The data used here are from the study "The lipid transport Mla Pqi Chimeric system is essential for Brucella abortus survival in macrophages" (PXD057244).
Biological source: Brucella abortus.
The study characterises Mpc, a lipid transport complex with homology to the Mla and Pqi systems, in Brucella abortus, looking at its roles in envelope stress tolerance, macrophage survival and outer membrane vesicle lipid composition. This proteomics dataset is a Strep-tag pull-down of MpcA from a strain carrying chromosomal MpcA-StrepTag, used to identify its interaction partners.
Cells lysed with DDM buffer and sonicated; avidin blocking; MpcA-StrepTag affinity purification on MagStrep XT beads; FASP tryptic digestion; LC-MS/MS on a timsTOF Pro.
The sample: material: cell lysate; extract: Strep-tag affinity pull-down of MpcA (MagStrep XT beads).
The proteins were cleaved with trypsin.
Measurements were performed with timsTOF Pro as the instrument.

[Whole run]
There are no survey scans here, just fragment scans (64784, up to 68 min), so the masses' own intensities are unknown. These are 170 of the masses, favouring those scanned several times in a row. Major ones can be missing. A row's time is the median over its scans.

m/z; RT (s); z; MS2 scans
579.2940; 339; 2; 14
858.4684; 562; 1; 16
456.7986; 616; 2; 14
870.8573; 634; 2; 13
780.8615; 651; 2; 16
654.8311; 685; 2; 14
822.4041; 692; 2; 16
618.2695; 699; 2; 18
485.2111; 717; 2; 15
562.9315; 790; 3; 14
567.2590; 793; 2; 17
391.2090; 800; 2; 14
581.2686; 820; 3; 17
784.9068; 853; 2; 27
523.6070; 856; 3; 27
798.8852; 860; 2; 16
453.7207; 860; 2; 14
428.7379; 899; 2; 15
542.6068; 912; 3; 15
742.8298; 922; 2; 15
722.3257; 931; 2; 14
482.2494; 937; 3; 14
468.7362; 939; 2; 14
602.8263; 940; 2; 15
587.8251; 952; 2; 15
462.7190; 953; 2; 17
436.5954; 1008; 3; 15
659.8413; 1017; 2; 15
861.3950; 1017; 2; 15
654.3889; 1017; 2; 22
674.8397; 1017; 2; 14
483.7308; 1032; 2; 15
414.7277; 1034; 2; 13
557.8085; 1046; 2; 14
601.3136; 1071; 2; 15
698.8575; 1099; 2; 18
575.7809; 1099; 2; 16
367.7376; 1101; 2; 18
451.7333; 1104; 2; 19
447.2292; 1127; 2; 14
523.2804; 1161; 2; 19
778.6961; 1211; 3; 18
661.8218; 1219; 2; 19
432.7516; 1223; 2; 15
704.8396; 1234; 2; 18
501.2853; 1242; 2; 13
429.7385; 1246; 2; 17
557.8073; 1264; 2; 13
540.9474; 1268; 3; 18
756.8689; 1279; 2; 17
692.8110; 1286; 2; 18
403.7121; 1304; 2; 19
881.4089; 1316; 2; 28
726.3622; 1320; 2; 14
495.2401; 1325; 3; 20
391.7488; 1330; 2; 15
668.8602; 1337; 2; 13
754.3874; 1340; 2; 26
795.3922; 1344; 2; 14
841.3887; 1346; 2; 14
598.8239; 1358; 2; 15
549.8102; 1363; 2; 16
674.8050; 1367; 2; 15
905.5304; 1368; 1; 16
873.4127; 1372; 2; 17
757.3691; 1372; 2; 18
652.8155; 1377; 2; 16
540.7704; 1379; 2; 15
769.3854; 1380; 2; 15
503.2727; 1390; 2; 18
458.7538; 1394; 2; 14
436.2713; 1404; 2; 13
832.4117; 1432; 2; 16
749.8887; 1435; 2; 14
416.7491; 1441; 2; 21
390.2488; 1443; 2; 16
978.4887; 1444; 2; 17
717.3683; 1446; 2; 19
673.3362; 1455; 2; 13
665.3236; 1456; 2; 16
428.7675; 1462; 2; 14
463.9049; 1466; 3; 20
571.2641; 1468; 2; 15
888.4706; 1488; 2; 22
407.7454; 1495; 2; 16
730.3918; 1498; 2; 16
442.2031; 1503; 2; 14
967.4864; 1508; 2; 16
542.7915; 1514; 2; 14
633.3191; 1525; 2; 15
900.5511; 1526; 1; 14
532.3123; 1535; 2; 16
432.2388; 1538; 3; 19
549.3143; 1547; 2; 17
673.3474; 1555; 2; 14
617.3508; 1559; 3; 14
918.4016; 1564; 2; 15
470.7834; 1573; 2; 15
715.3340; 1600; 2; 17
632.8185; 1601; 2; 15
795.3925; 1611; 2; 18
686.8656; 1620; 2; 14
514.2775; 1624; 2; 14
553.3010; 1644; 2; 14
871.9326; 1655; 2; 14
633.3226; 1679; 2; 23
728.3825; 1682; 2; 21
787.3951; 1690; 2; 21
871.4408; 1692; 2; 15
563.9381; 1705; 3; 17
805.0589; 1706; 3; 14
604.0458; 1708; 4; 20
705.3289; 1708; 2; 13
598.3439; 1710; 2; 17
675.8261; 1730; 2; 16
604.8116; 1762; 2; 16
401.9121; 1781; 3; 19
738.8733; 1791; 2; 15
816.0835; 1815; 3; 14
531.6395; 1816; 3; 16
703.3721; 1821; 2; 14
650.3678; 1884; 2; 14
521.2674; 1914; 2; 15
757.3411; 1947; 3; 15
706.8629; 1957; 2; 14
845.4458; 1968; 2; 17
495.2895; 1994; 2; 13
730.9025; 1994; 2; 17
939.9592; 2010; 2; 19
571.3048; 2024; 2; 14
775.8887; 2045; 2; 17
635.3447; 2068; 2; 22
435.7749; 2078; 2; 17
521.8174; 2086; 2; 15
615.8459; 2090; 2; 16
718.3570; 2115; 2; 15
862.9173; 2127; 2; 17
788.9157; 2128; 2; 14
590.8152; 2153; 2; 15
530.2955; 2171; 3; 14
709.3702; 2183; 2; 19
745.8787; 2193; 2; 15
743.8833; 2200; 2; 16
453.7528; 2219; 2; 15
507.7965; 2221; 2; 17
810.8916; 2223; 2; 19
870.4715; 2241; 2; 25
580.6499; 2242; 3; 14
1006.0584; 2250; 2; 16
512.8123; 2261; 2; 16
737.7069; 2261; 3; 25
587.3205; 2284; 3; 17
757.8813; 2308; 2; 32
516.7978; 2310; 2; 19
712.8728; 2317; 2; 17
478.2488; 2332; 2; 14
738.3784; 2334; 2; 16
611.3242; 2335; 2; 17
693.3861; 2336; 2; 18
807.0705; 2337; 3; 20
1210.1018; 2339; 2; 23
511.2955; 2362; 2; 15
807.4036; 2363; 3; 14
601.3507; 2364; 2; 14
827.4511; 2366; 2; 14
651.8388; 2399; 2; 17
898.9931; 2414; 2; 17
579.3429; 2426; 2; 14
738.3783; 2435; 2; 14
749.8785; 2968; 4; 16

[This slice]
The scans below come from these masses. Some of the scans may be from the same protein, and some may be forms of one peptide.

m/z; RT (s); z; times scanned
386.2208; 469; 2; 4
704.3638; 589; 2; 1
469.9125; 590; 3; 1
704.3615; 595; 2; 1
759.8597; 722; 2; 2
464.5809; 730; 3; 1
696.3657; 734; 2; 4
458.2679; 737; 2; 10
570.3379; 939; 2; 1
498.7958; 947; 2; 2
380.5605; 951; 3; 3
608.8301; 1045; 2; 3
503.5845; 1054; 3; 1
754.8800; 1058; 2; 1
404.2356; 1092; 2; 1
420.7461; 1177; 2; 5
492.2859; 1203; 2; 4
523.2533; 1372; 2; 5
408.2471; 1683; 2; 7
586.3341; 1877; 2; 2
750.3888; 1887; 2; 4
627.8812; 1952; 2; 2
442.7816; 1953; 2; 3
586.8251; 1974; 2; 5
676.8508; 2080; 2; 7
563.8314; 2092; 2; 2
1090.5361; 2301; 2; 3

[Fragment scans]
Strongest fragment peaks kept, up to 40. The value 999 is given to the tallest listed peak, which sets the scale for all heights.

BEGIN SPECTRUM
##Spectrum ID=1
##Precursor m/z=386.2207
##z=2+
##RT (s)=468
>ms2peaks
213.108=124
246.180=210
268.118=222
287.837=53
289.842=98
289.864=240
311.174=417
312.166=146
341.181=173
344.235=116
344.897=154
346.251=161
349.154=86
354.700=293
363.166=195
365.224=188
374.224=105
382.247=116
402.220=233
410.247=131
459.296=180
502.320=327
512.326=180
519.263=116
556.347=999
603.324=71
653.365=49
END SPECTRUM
Match: TNPNVVK - probable
Explained peaks:
y2: 246.180
internal PNV: 311.174
y4: 459.296
y5: 556.347
y6-17: 653.365

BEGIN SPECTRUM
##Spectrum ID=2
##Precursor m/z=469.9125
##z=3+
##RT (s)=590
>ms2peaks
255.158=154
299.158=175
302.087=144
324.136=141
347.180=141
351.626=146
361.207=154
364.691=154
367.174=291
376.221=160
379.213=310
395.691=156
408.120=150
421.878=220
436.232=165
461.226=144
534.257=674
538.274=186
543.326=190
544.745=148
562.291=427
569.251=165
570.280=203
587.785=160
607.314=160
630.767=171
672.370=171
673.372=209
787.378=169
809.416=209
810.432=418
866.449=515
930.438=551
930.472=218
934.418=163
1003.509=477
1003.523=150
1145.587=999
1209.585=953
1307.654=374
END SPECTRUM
Match: VVAAHGHEAIM[+15.9949]TR - probable
Explained peaks:
y9^2+: 534.257
y5-64: 543.326
y5: 607.314
b7: 672.370
y8-64: 866.449
y8: 930.438
y9-64: 1003.509
y11-64: 1145.587
y11: 1209.585

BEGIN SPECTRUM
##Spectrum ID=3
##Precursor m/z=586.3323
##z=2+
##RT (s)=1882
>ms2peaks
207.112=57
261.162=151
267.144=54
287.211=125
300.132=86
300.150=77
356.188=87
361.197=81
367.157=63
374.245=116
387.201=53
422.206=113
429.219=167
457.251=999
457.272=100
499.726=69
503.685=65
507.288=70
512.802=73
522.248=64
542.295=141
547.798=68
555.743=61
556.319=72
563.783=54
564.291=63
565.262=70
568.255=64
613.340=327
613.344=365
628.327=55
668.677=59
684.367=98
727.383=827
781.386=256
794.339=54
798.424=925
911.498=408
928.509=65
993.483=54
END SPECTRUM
Match: FLIANGVPANR - secure
Explained peaks:
b2: 261.162
b3: 374.245
y4: 457.251
y10^2+: 512.802
b5-17: 542.295
y5: 556.319
y6: 613.340
y7: 727.383
y8-17: 781.386
y8: 798.424
y9: 911.498

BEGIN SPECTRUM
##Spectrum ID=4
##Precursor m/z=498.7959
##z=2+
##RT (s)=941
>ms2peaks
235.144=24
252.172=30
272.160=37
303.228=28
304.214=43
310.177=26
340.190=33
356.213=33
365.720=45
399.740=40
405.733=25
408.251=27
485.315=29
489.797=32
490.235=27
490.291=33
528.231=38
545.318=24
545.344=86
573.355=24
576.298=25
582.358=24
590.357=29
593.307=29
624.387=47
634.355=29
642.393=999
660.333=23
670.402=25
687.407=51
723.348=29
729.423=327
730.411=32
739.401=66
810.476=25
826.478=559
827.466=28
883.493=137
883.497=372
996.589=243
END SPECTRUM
Match: LGPSPLEKR - secure
Explained peaks:
y6-18^2+: 356.213
precursor-18^2+: 489.797
precursor-17^2+: 490.291
y4: 545.344
y5-18: 624.387
y5: 642.393
y6: 729.423
y7: 826.478
y8: 883.497
precursor: 996.589

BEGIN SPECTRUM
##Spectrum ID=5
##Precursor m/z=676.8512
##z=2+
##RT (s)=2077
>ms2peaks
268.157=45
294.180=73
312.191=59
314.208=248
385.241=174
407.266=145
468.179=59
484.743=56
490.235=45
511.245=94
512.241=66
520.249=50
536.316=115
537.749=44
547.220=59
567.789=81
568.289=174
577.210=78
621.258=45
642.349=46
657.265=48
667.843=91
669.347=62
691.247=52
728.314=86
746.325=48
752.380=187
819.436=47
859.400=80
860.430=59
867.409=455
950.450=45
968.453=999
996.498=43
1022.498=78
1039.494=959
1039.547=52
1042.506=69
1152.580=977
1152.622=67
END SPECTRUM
Match: TVIATDSEEIFK - secure
Explained peaks:
y2: 294.180
b3: 314.208
b4: 385.241
y3: 407.266
y9-18^2+: 511.245
y9^2+: 520.249
y4: 536.316
y10-18^2+: 567.789
y10-17^2+: 568.289
precursor-18^2+: 667.843
y6: 752.380
y7: 867.409
y8-18: 950.450
y8: 968.453
y9: 1039.494
y10: 1152.580

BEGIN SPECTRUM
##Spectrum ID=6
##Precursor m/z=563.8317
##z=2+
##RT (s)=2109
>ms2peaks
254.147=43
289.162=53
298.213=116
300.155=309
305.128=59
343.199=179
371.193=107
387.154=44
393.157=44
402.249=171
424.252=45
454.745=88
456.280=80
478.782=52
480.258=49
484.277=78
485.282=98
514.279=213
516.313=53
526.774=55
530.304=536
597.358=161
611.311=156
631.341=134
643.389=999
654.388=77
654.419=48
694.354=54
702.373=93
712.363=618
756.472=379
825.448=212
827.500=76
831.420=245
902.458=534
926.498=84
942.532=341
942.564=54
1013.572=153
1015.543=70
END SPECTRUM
Match: LADAIIQLNR - secure
Explained peaks:
y2: 289.162
internal AII: 298.213
b3: 300.155
a4: 343.199
b4: 371.193
y3: 402.249
a5: 456.280
b5: 484.277
y4: 530.304
b6: 597.358
y5: 643.389
y6: 756.472
y7: 827.500
y8: 942.532
y9: 1013.572

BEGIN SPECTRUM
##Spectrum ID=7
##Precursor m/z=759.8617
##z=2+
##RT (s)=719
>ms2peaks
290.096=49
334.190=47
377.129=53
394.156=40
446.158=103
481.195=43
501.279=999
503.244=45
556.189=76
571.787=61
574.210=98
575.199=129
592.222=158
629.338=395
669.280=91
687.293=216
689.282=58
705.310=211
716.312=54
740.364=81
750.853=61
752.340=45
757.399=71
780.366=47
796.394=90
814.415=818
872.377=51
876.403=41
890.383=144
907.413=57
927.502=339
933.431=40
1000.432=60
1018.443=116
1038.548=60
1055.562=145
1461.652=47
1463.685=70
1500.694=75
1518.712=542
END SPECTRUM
Match: SSDSSQLGQQPASAR - secure
Explained peaks:
b3: 290.096
b4: 377.129
b5-18: 446.158
y5: 501.279
b6-18: 574.210
b6-17: 575.199
b6: 592.222
y6: 629.338
b7-18: 687.293
b7: 705.310
y7-17: 740.364
precursor-18^2+: 750.853
y7: 757.399
y8: 814.415
b9-18: 872.377
b9: 890.383
y9: 927.502
b10-18: 1000.432
b10: 1018.443
y10-17: 1038.548
y10: 1055.562
precursor: 1518.712

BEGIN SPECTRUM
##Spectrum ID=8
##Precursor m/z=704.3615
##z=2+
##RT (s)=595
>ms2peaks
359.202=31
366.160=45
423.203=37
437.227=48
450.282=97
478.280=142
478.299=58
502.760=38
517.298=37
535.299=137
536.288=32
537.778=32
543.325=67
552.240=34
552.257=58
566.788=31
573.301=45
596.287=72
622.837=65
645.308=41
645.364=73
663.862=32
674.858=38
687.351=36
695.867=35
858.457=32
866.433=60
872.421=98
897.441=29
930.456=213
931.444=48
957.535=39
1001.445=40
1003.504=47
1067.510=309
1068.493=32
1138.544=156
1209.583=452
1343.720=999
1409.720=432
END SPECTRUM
Match: VVAAHGHEAIM[+15.9949]TR - secure
Explained peaks:
y3-64: 359.202
y3: 423.203
a5: 450.282
b5: 478.280
b6: 535.299
y4: 536.288
y5-64: 543.325
b11^2+: 566.788
y11-18^2+: 596.287
y8: 930.456
y9-64: 1003.504
y9: 1067.510
y10: 1138.544
y11: 1209.583

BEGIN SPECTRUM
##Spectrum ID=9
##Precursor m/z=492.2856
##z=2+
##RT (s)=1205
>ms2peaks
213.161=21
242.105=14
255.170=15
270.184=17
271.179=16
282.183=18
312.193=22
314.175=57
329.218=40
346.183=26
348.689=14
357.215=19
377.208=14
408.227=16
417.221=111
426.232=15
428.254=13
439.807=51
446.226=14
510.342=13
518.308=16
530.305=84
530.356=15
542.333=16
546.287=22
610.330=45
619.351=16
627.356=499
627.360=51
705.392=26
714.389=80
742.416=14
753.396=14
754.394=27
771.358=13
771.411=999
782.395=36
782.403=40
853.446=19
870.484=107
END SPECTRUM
Match: IVGSPLAGNR - secure
Explained peaks:
b2: 213.161
b3: 270.184
internal PLA: 282.183
a4: 329.218
y3: 346.183
y7-18^2+: 348.689
b4: 357.215
y8-18^2+: 377.208
y4: 417.221
y5: 530.305
y6-17: 610.330
y6: 627.356
y7: 714.389
y8-18: 753.396
y8-17: 754.394
y8: 771.411
y9-17: 853.446
y9: 870.484

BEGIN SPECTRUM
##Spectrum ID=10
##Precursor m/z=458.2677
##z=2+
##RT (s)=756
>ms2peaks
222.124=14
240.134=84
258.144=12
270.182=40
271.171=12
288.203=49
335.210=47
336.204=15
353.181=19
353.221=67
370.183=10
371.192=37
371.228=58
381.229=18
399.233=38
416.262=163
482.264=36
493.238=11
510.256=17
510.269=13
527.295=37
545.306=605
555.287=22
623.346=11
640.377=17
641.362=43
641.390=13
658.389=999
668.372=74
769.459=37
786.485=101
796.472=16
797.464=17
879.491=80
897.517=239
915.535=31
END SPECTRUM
Match: EKLEQLR - secure
Explained peaks:
b2-18: 240.134
b2: 258.144
y2: 288.203
internal LEQ-18: 353.181
b3-18: 353.221
internal LEQ: 371.192
b3: 371.228
y3-17: 399.233
y3: 416.262
b4-18: 482.264
y4-18: 527.295
y4: 545.306
y5-18: 640.377
y5-17: 641.362
y5: 658.389
y6-17: 769.459
y6: 786.485

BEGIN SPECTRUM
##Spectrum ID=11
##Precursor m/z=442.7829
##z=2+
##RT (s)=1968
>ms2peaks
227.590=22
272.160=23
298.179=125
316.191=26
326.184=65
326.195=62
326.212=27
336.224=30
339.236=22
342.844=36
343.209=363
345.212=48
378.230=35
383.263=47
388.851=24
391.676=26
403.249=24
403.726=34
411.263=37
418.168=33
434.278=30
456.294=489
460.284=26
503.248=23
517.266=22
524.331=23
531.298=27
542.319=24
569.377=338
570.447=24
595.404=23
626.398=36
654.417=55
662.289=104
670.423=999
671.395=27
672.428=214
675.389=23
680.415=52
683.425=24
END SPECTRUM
Match: TLTLIPAR - secure
Explained peaks:
b3-18: 298.179
b3: 316.191
y3-17: 326.184
y3: 343.209
b4-18: 411.263
y4: 456.294
y5: 569.377
y6: 670.423

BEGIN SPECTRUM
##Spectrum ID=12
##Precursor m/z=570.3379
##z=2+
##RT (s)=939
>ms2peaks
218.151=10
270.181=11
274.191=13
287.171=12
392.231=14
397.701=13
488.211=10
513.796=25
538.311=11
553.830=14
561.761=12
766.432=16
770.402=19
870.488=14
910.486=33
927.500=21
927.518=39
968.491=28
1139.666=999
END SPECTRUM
Compared with scan 9, this peptide measures about 156.10 Da heavier. Shared peaks include scan 9's b3. Shifted by that mass: that scan's y7 to 870.488 (y8 here), y8 to 927.518 (y9 here).
Match: IVGSPLAGNRR - probable
Explained peaks:
b3: 270.181
y7^2+: 392.231
y10^2+: 513.796
y7-17: 766.432
y8: 870.488
y9-17: 910.486
y9: 927.518
precursor: 1139.666

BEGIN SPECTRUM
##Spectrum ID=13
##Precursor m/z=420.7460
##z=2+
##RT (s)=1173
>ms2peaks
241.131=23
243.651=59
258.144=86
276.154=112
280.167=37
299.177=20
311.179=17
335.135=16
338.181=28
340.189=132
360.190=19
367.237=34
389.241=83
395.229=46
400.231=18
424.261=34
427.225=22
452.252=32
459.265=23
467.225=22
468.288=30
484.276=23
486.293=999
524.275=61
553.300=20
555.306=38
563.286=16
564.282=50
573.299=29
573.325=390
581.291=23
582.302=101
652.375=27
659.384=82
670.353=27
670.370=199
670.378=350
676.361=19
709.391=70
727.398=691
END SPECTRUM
Against scan 4, this peptide measures about 156.10 Da lighter. Moved by the same mass: scan 4's y4 to 389.241 (y3 here), y5 to 486.293 (y4 here), y6 to 573.325 (y5 here), y7 to 670.378 (y6 here), y8 to 727.398 (y7 here).
Match: LGPSPLEK - secure
Explained peaks:
y4^2+: 243.651
y2-18: 258.144
y2: 276.154
internal PLE: 340.189
y3: 389.241
internal PSPL: 395.229
b5: 452.252
y4-18: 468.288
y4: 486.293
internal PSPLE: 524.275
y5: 573.325
y6-18: 652.375
y6: 670.378
b7-18: 676.361
y7-18: 709.391
y7: 727.398

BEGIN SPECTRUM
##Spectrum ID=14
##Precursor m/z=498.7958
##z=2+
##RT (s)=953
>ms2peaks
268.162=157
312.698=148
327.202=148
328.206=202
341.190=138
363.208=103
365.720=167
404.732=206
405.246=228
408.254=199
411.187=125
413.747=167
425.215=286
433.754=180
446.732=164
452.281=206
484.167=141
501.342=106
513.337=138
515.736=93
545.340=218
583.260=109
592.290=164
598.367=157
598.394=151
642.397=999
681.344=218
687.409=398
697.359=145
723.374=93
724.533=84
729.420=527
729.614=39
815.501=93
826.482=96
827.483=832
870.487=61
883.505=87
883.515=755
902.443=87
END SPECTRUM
The same precursor as scan 4 and at about the same time. Shared peaks include that scan's y4, y5, y6, y7 and y8.
Match: LGPSPLEKR - secure
Explained peaks:
b3: 268.162
y5-18^2+: 312.698
y7-18^2+: 404.732
y7^2+: 413.747
y4: 545.340
y5: 642.397
y6: 729.420
y7: 826.482
y8: 883.505

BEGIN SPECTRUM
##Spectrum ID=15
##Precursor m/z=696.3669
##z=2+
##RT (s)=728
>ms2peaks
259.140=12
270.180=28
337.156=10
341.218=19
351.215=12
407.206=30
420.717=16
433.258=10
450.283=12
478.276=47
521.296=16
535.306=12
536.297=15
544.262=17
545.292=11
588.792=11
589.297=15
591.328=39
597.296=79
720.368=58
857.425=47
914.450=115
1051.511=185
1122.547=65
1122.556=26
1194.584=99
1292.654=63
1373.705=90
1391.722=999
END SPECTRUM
Relative to scan 8, the neutral mass is about 15.99 Da lighter. Shared peaks include scan 8's b5. Shifted by that mass: scan 8's y3 to 407.206, y8 to 914.450, y9 to 1051.511, y10 to 1122.547.
Match: VVAAHGHEAIMTR - secure
Explained peaks:
y2-17: 259.140
b3: 270.180
b4: 341.218
y3: 407.206
a5: 450.283
b5: 478.276
y5: 591.328
y11^2+: 597.296
y6: 720.368
y7: 857.425
y8: 914.450
y9: 1051.511
y10: 1122.547
y12: 1292.654
precursor: 1391.722

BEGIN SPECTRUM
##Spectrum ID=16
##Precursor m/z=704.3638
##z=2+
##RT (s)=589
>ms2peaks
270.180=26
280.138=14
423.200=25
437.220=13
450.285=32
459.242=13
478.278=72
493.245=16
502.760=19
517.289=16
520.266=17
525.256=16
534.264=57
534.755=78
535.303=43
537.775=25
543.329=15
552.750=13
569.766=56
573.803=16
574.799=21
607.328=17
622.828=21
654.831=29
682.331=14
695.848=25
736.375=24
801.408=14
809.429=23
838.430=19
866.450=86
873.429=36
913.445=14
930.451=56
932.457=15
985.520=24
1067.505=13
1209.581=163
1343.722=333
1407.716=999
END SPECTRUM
The same neutral mass as scan 2, in a different charge state and at about the same time. Shared peaks include scan 2's y5, y8, y9^2+ and y11.
Match: VVAAHGHEAIM[+15.9949]TR - secure
Explained peaks:
b3: 270.180
y3: 423.200
y7^2+: 437.220
a5: 450.285
b5: 478.278
b6-18: 517.289
y9-18^2+: 525.256
y9^2+: 534.264
b6: 535.303
y10-64^2+: 537.775
y5-64: 543.329
y10^2+: 569.766
y5: 607.328
y12-64^2+: 622.828
y12^2+: 654.831
precursor-17^2+: 695.848
y6: 736.375
b8: 801.408
y7-64: 809.429
y8-64: 866.450
y7: 873.429
y8: 930.451
b10: 985.520
y9: 1067.505
y11: 1209.581
precursor: 1407.716

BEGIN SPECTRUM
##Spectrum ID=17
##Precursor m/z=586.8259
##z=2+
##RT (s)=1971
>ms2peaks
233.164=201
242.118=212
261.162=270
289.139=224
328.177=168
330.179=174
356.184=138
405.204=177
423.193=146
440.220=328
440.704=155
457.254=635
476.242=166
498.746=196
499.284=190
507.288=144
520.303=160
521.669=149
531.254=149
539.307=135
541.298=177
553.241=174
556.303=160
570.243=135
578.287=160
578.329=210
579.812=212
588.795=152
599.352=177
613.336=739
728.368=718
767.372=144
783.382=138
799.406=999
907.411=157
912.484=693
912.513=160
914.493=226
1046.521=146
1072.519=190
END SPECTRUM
Relative to scan 3, the neutral mass is about 0.99 Da heavier. Shared peaks include scan 3's b2, y4 and y6. Shifted by that mass: scan 3's y7 to 728.368, y8 to 799.406, y9 to 912.484.
Match: FLIAN[+0.9840]GVPANR - secure
Explained peaks:
a2: 233.164
b2: 261.162
y4-17: 440.220
y4: 457.254
y6: 613.336
y7: 728.368
y8: 799.406
y9: 912.484

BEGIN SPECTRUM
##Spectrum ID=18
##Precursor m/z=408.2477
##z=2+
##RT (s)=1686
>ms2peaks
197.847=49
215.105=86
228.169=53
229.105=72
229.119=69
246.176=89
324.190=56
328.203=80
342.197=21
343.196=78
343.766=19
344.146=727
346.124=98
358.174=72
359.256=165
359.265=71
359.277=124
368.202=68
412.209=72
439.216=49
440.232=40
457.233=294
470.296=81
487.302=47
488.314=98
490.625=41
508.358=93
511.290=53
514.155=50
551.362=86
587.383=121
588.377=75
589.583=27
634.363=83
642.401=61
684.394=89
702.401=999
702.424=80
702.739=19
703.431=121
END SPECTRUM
Match: IDVEIVK - secure
Explained peaks:
internal DV: 215.105
b2: 229.119
y6-17^2+: 343.196
internal DVE: 344.146
y3: 359.265
b4-18: 439.216
b4: 457.233
y4-18: 470.296
y4: 488.314
y5: 587.383
y6-18: 684.394
y6: 702.401

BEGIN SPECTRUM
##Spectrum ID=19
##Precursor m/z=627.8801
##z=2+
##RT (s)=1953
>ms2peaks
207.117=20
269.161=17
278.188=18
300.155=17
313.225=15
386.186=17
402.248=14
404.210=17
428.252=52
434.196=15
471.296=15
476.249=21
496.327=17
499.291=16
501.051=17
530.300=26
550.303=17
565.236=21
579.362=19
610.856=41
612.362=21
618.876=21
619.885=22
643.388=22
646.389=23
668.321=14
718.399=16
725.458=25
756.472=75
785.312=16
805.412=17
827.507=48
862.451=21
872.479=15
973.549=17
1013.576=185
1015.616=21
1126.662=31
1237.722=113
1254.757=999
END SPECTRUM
Against scan 6, this peptide measures about 128.10 Da heavier. Shared peaks include that scan's y3, y4, y5, y6, y7 and y9. Moved by the same mass: scan 6's b3 to 428.252 (b4 here), b4 to 499.291 (b5 here), b5 to 612.362 (b6 here), b6 to 725.458 (b7 here).
Match: KLADAIIQLNR - secure
Explained peaks:
internal LAD: 300.155
b3: 313.225
y3: 402.248
b4: 428.252
a5: 471.296
b5: 499.291
y4: 530.300
b6: 612.362
precursor-18^2+: 618.876
y5: 643.388
b7: 725.458
y6: 756.472
y7: 827.507
y9: 1013.576
y10: 1126.662
precursor: 1254.757

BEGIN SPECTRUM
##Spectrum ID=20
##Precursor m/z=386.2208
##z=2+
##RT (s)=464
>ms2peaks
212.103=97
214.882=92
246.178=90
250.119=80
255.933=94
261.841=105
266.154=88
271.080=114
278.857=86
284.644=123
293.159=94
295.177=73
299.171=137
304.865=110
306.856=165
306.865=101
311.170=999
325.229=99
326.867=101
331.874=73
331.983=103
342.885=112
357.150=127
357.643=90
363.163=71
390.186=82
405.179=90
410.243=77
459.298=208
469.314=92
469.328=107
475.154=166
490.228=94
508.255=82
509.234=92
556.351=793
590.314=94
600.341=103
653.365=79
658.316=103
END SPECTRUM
The same precursor as scan 1 and at about the same time. Recurring here: that scan's y2, y4 and y5.
Match: TNPNVVK - probable
Explained peaks:
y2: 246.178
internal PNV: 311.170
y4: 459.298
b5-18: 508.255
b5-17: 509.234
y5: 556.351
y6-17: 653.365

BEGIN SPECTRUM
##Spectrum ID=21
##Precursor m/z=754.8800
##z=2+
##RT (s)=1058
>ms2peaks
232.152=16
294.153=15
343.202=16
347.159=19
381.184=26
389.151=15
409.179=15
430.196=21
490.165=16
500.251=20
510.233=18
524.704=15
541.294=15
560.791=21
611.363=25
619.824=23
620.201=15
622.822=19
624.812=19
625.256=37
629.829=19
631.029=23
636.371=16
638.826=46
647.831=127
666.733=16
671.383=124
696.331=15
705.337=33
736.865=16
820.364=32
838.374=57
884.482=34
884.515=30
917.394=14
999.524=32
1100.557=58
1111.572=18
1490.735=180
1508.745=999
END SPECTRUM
Match: VDGHTDNVPLAGTGR - probable
Explained peaks:
a4: 381.184
b4: 409.179
internal TDNV: 430.196
b5: 510.233
b6: 625.256
y13-18^2+: 638.826
y13^2+: 647.831
y7: 671.383
y14-18^2+: 696.331
y14^2+: 705.337
b8-18: 820.364
b8: 838.374
y9: 884.482
b9-18: 917.394
y10: 999.524
y11: 1100.557
precursor: 1508.745

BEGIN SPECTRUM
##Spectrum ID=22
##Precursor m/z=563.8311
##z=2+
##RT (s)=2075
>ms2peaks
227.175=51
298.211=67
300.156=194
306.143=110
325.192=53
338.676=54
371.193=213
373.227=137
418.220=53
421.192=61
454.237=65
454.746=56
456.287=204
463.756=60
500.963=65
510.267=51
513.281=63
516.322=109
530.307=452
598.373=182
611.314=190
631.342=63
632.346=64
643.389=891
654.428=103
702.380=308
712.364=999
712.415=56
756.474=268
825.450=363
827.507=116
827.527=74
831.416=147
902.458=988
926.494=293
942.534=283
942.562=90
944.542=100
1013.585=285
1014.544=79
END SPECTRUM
Same precursor as scan 6. The peaks in common include scan 6's b3, b4, y4, y5, y6, y7, y8 and y9.
Match: LADAIIQLNR - secure
Explained peaks:
internal AII: 298.211
b3: 300.156
b4: 371.193
y4-17: 513.281
y4: 530.307
y5: 643.389
y6: 756.474
y7: 827.507
y8: 942.534
y9: 1013.585

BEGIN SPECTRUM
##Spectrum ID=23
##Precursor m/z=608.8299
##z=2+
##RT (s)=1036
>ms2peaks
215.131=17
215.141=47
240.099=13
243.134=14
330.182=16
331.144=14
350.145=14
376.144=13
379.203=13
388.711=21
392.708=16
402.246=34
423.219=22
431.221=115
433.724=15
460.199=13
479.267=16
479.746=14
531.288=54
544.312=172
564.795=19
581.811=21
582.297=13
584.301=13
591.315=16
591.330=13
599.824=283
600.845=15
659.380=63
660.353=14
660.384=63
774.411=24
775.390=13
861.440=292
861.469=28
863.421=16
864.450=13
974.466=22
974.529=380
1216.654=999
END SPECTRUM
Match: EILSDKENIR - secure
Explained peaks:
a2: 215.141
b2: 243.134
y3: 402.246
y7^2+: 431.221
y4: 531.288
y9^2+: 544.312
precursor-18^2+: 599.824
y5: 659.380
y6: 774.411
y7: 861.440
y8: 974.529
precursor: 1216.654

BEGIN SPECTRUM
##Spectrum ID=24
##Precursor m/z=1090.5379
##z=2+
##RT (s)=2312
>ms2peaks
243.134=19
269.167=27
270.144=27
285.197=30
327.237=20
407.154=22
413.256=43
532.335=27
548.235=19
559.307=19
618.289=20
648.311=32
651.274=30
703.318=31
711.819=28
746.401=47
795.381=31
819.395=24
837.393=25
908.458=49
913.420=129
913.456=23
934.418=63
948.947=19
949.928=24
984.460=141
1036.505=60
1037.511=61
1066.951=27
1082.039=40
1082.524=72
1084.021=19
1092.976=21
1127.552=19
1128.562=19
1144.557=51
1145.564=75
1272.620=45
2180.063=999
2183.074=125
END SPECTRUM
Match: LVAAGFGEYQPLDTANTADAR - probable
Explained peaks:
y8: 819.395
b9: 908.458
y17^2+: 913.420
y9: 934.418
y18^2+: 948.947
y19^2+: 984.460
b10: 1036.505
b10 isotope: 1037.511
precursor-17^2+: 1082.039
y11-17: 1127.552
y11-17 isotope: 1128.562
y11: 1144.557
y12: 1272.620
precursor: 2180.063

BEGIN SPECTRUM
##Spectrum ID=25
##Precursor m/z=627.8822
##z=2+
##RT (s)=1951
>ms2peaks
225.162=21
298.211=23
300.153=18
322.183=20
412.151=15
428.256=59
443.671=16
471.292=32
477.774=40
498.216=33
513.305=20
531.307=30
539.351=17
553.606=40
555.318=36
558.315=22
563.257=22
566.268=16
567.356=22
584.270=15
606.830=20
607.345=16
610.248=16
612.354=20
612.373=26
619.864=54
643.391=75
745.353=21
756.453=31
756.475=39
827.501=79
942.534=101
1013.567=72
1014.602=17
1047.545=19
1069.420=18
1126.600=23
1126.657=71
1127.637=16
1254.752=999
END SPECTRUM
The same precursor as scan 19 and at about the same time. Shared peaks include that scan's b4, b6, y5, y6, y7, y9 and y10.
Match: KLADAIIQLNR - secure
Explained peaks:
b2-17: 225.162
internal AII: 298.211
b4: 428.256
y10-17^2+: 555.318
b6: 612.373
y5: 643.391
y6: 756.475
y7: 827.501
y8: 942.534
y9: 1013.567
y10: 1126.657
precursor: 1254.752

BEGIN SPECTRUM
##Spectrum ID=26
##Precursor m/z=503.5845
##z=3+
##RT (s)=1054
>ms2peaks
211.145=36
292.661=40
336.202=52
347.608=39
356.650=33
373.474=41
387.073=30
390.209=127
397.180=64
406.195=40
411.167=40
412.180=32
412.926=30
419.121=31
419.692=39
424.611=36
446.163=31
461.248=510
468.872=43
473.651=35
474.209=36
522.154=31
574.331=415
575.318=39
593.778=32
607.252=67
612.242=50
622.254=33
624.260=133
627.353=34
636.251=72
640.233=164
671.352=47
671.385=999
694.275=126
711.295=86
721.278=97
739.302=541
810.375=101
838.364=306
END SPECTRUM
Match: VDGHTDNVPLAGTGR - probable
Explained peaks:
internal PL: 211.145
y4: 390.209
b8^2+: 419.692
y5: 461.248
y6: 574.331
b6-18: 607.252
y7: 671.385
b7: 739.302
a8: 810.375
b8: 838.364

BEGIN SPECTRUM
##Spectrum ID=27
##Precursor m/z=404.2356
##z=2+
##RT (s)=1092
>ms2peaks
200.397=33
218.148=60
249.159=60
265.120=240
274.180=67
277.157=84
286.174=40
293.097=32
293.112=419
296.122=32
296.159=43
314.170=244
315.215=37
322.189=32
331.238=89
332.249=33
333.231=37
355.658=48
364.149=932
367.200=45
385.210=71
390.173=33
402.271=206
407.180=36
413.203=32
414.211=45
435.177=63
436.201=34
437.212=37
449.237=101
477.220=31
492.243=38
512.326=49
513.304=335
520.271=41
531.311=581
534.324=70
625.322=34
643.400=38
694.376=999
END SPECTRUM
Match: IYEALAK - secure
Explained peaks:
y2: 218.148
a2: 249.159
internal YE-28: 265.120
b2: 277.157
internal YE: 293.112
internal EAL-18: 296.159
internal EAL: 314.170
y3: 331.238
internal YEA: 364.149
internal EALA: 385.210
y4: 402.271
y5-18: 513.304
y5: 531.311
y6: 694.376

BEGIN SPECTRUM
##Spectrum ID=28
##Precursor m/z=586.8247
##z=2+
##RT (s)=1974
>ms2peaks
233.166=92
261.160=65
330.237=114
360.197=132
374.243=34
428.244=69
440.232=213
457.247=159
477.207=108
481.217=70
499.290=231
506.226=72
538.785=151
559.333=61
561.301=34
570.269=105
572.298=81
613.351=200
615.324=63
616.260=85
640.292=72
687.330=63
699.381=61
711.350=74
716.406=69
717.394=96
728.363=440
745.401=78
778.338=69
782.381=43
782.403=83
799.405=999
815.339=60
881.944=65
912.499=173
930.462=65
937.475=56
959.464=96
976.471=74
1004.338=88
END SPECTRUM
Same precursor as scan 17 and at about the same time. The peaks in common include scan 17's b2, y4, y6, y7, y8 and y9.
Match: FLIAN[+0.9840]GVPANR - secure
Explained peaks:
a2: 233.166
b2: 261.160
y3: 360.197
b3: 374.243
y4-17: 440.232
y4: 457.247
y6: 613.351
b7-17: 699.381
y7-17: 711.350
b7: 716.406
y7: 728.363
y8-17: 782.381
y8: 799.405
y9: 912.499

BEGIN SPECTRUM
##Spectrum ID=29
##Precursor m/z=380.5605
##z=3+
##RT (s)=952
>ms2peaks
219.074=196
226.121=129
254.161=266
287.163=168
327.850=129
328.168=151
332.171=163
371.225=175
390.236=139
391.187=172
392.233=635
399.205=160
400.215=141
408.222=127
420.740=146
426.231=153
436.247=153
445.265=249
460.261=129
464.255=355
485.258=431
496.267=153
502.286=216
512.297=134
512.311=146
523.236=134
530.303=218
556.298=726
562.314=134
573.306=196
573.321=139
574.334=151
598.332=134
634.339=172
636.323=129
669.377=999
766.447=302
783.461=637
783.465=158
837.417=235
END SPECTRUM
Compared with scan 9, the neutral mass is about 156.10 Da heavier. Moved by the same mass: that scan's y3 to 502.286 (y4 here), y4 to 573.321 (y5 here), y6 to 783.461 (y7 here).
Match: IVGSPLAGNRR - secure
Explained peaks:
y5^2+: 287.163
y7^2+: 392.233
y3: 445.265
y9^2+: 464.255
y4-17: 485.258
y4: 502.286
y5-17: 556.298
y5: 573.321
y6-17: 669.377
y7: 783.461

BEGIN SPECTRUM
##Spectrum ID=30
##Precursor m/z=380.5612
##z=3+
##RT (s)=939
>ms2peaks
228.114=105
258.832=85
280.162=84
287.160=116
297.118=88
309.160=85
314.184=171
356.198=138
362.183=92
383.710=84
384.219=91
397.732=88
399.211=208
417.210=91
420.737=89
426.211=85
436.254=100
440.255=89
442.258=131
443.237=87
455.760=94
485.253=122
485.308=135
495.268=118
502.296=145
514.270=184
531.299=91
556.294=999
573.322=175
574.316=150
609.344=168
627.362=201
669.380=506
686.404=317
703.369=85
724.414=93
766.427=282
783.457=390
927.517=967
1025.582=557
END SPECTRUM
The same precursor as scan 29 and at about the same time. The peaks in common include that scan's y5, y5^2+ and y7.
Match: IVGSPLAGNRR - probable
Explained peaks:
y5^2+: 287.160
internal AGNR: 399.211
b5-18: 436.254
y4-17: 485.253
y5-17: 556.294
y5: 573.322
internal PLAGNR: 609.344
y6-17: 669.380
y6: 686.404
y7-17: 766.427
y7: 783.457
y9: 927.517

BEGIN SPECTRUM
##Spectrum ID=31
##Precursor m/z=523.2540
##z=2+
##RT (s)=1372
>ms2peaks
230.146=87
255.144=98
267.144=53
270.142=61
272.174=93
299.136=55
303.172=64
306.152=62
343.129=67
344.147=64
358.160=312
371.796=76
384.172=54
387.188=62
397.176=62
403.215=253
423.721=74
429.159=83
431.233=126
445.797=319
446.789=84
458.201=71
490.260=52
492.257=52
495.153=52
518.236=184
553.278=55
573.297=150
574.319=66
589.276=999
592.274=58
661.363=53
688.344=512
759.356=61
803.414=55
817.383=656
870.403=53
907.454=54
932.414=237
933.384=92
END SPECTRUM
Match: LNKMANEPE - uncertain
Explained peaks:
y8-17^2+: 458.201
y8: 932.414

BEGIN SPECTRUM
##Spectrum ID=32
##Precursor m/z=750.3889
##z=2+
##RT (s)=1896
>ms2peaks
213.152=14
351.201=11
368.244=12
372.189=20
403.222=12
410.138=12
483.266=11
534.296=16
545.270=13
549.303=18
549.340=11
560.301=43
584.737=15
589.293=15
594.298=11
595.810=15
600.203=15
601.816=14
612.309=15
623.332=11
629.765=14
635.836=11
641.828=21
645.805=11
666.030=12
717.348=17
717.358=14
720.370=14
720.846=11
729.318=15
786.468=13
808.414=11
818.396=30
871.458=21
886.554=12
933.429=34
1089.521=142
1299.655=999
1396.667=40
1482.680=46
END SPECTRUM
Match: TVPLGVDTQADLDR - secure
Explained peaks:
y10^2+: 545.270
b6-18: 549.340
y5: 589.293
y11^2+: 601.816
y12-17^2+: 641.828
y6: 717.348
y7: 818.396
y8: 933.429
y10: 1089.521
y12: 1299.655

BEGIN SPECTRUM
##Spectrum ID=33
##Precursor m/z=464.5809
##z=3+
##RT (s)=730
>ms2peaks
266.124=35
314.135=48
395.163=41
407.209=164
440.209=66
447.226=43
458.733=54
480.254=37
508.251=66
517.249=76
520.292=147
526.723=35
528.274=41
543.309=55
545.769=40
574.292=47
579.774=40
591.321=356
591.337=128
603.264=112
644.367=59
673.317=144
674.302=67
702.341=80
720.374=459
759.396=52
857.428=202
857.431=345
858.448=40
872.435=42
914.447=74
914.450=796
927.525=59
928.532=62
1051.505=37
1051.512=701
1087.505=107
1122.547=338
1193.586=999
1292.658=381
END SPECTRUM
Same neutral mass as scan 15, in a different charge state and at about the same time. Shared peaks include scan 15's y3, y5, y6, y7, y8, y9, y10 and y12.
Match: VVAAHGHEAIMTR - secure
Explained peaks:
internal AHG: 266.124
y3: 407.209
y9-18^2+: 517.249
y4: 520.292
y5: 591.321
y6: 720.374
y7: 857.431
b9: 872.435
y8: 914.450
y9: 1051.512
y10: 1122.547
y11: 1193.586
y12: 1292.658

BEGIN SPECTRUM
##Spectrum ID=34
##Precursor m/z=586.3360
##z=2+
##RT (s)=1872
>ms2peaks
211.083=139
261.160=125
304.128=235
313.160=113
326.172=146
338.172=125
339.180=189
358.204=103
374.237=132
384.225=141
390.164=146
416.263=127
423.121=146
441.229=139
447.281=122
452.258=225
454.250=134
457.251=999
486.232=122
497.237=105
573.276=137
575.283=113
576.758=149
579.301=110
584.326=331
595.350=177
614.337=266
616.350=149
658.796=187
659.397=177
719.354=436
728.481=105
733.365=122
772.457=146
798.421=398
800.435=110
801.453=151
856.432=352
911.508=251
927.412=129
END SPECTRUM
The same precursor as scan 3 and at about the same time. Recurring here: scan 3's b2, y4, y8 and y9.
Match: FLIANGVPANR - probable
Explained peaks:
b2: 261.160
y4: 457.251
b6: 616.350
y8: 798.421
y9: 911.508

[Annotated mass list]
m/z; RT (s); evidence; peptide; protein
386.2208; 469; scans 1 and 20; TNPNVVK; kdsB
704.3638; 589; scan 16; VVAAHGHEAIM[+15.9949]TR; kdsB
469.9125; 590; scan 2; VVAAHGHEAIM[+15.9949]TR; kdsB
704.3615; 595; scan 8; VVAAHGHEAIM[+15.9949]TR; kdsB
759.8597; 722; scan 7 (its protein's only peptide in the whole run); SSDSSQLGQQPASAR; HlyD family secretion protein (Q57BK7) (rests on one peptide)
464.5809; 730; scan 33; VVAAHGHEAIMTR; kdsB
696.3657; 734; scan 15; VVAAHGHEAIMTR; kdsB
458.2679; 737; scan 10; EKLEQLR; kdsB
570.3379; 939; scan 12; IVGSPLAGNRR; kdsB
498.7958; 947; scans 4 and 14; LGPSPLEKR; kdsB
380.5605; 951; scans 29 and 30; IVGSPLAGNRR; kdsB
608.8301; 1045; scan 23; EILSDKENIR; OmpA family protein (Q57BG6)
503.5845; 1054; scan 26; VDGHTDNVPLAGTGR; OmpA family protein (Q57BG6)
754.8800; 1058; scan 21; VDGHTDNVPLAGTGR; OmpA family protein (Q57BG6)
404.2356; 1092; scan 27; IYEALAK; kdsB
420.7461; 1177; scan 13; LGPSPLEK; kdsB
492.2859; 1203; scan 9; IVGSPLAGNR; kdsB
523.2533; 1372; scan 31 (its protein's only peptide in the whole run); LNKMANEPE (uncertain); Transcriptional regulator, MarR family (Q578Q1), if the peptide is right (rests on one peptide)
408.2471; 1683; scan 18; IDVEIVK; kdsB
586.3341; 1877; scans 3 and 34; FLIANGVPANR; OmpA family protein (Q57BG6)
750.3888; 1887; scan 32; TVPLGVDTQADLDR; kdsB
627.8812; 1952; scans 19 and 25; KLADAIIQLNR; OmpA family protein (Q57BG6)
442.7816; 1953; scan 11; TLTLIPAR; kdsB
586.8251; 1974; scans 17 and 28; FLIAN[+0.9840]GVPANR; OmpA family protein (Q57BG6)
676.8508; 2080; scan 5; TVIATDSEEIFK; kdsB
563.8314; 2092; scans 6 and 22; LADAIIQLNR; OmpA family protein (Q57BG6)
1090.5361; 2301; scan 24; LVAAGFGEYQPLDTANTADAR; OmpA family protein (Q57BG6)

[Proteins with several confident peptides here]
- Scans 1, 2, 4, 5, 8, 9, 10, 11, 12, 13, 14, 15, 16, 18, 20, 27, 29, 30, 32 and 33: 12 peptides of 3-deoxy-manno-octulosonate cytidylyltransferase (kdsB, Q57FX6). These scans cover residues 7-14, 49-73, 83-89, 142-159, 197-212 and 220-240 of its 251 residues.
- Scans 3, 6, 17, 19, 21, 22, 23, 24, 25, 26, 28 and 34: 6 peptides of OmpA family protein (BruAb1_1699, Q57BG6). These scans cover residues 205-214, 245-255, 267-281 and 299-330 of its 343 residues.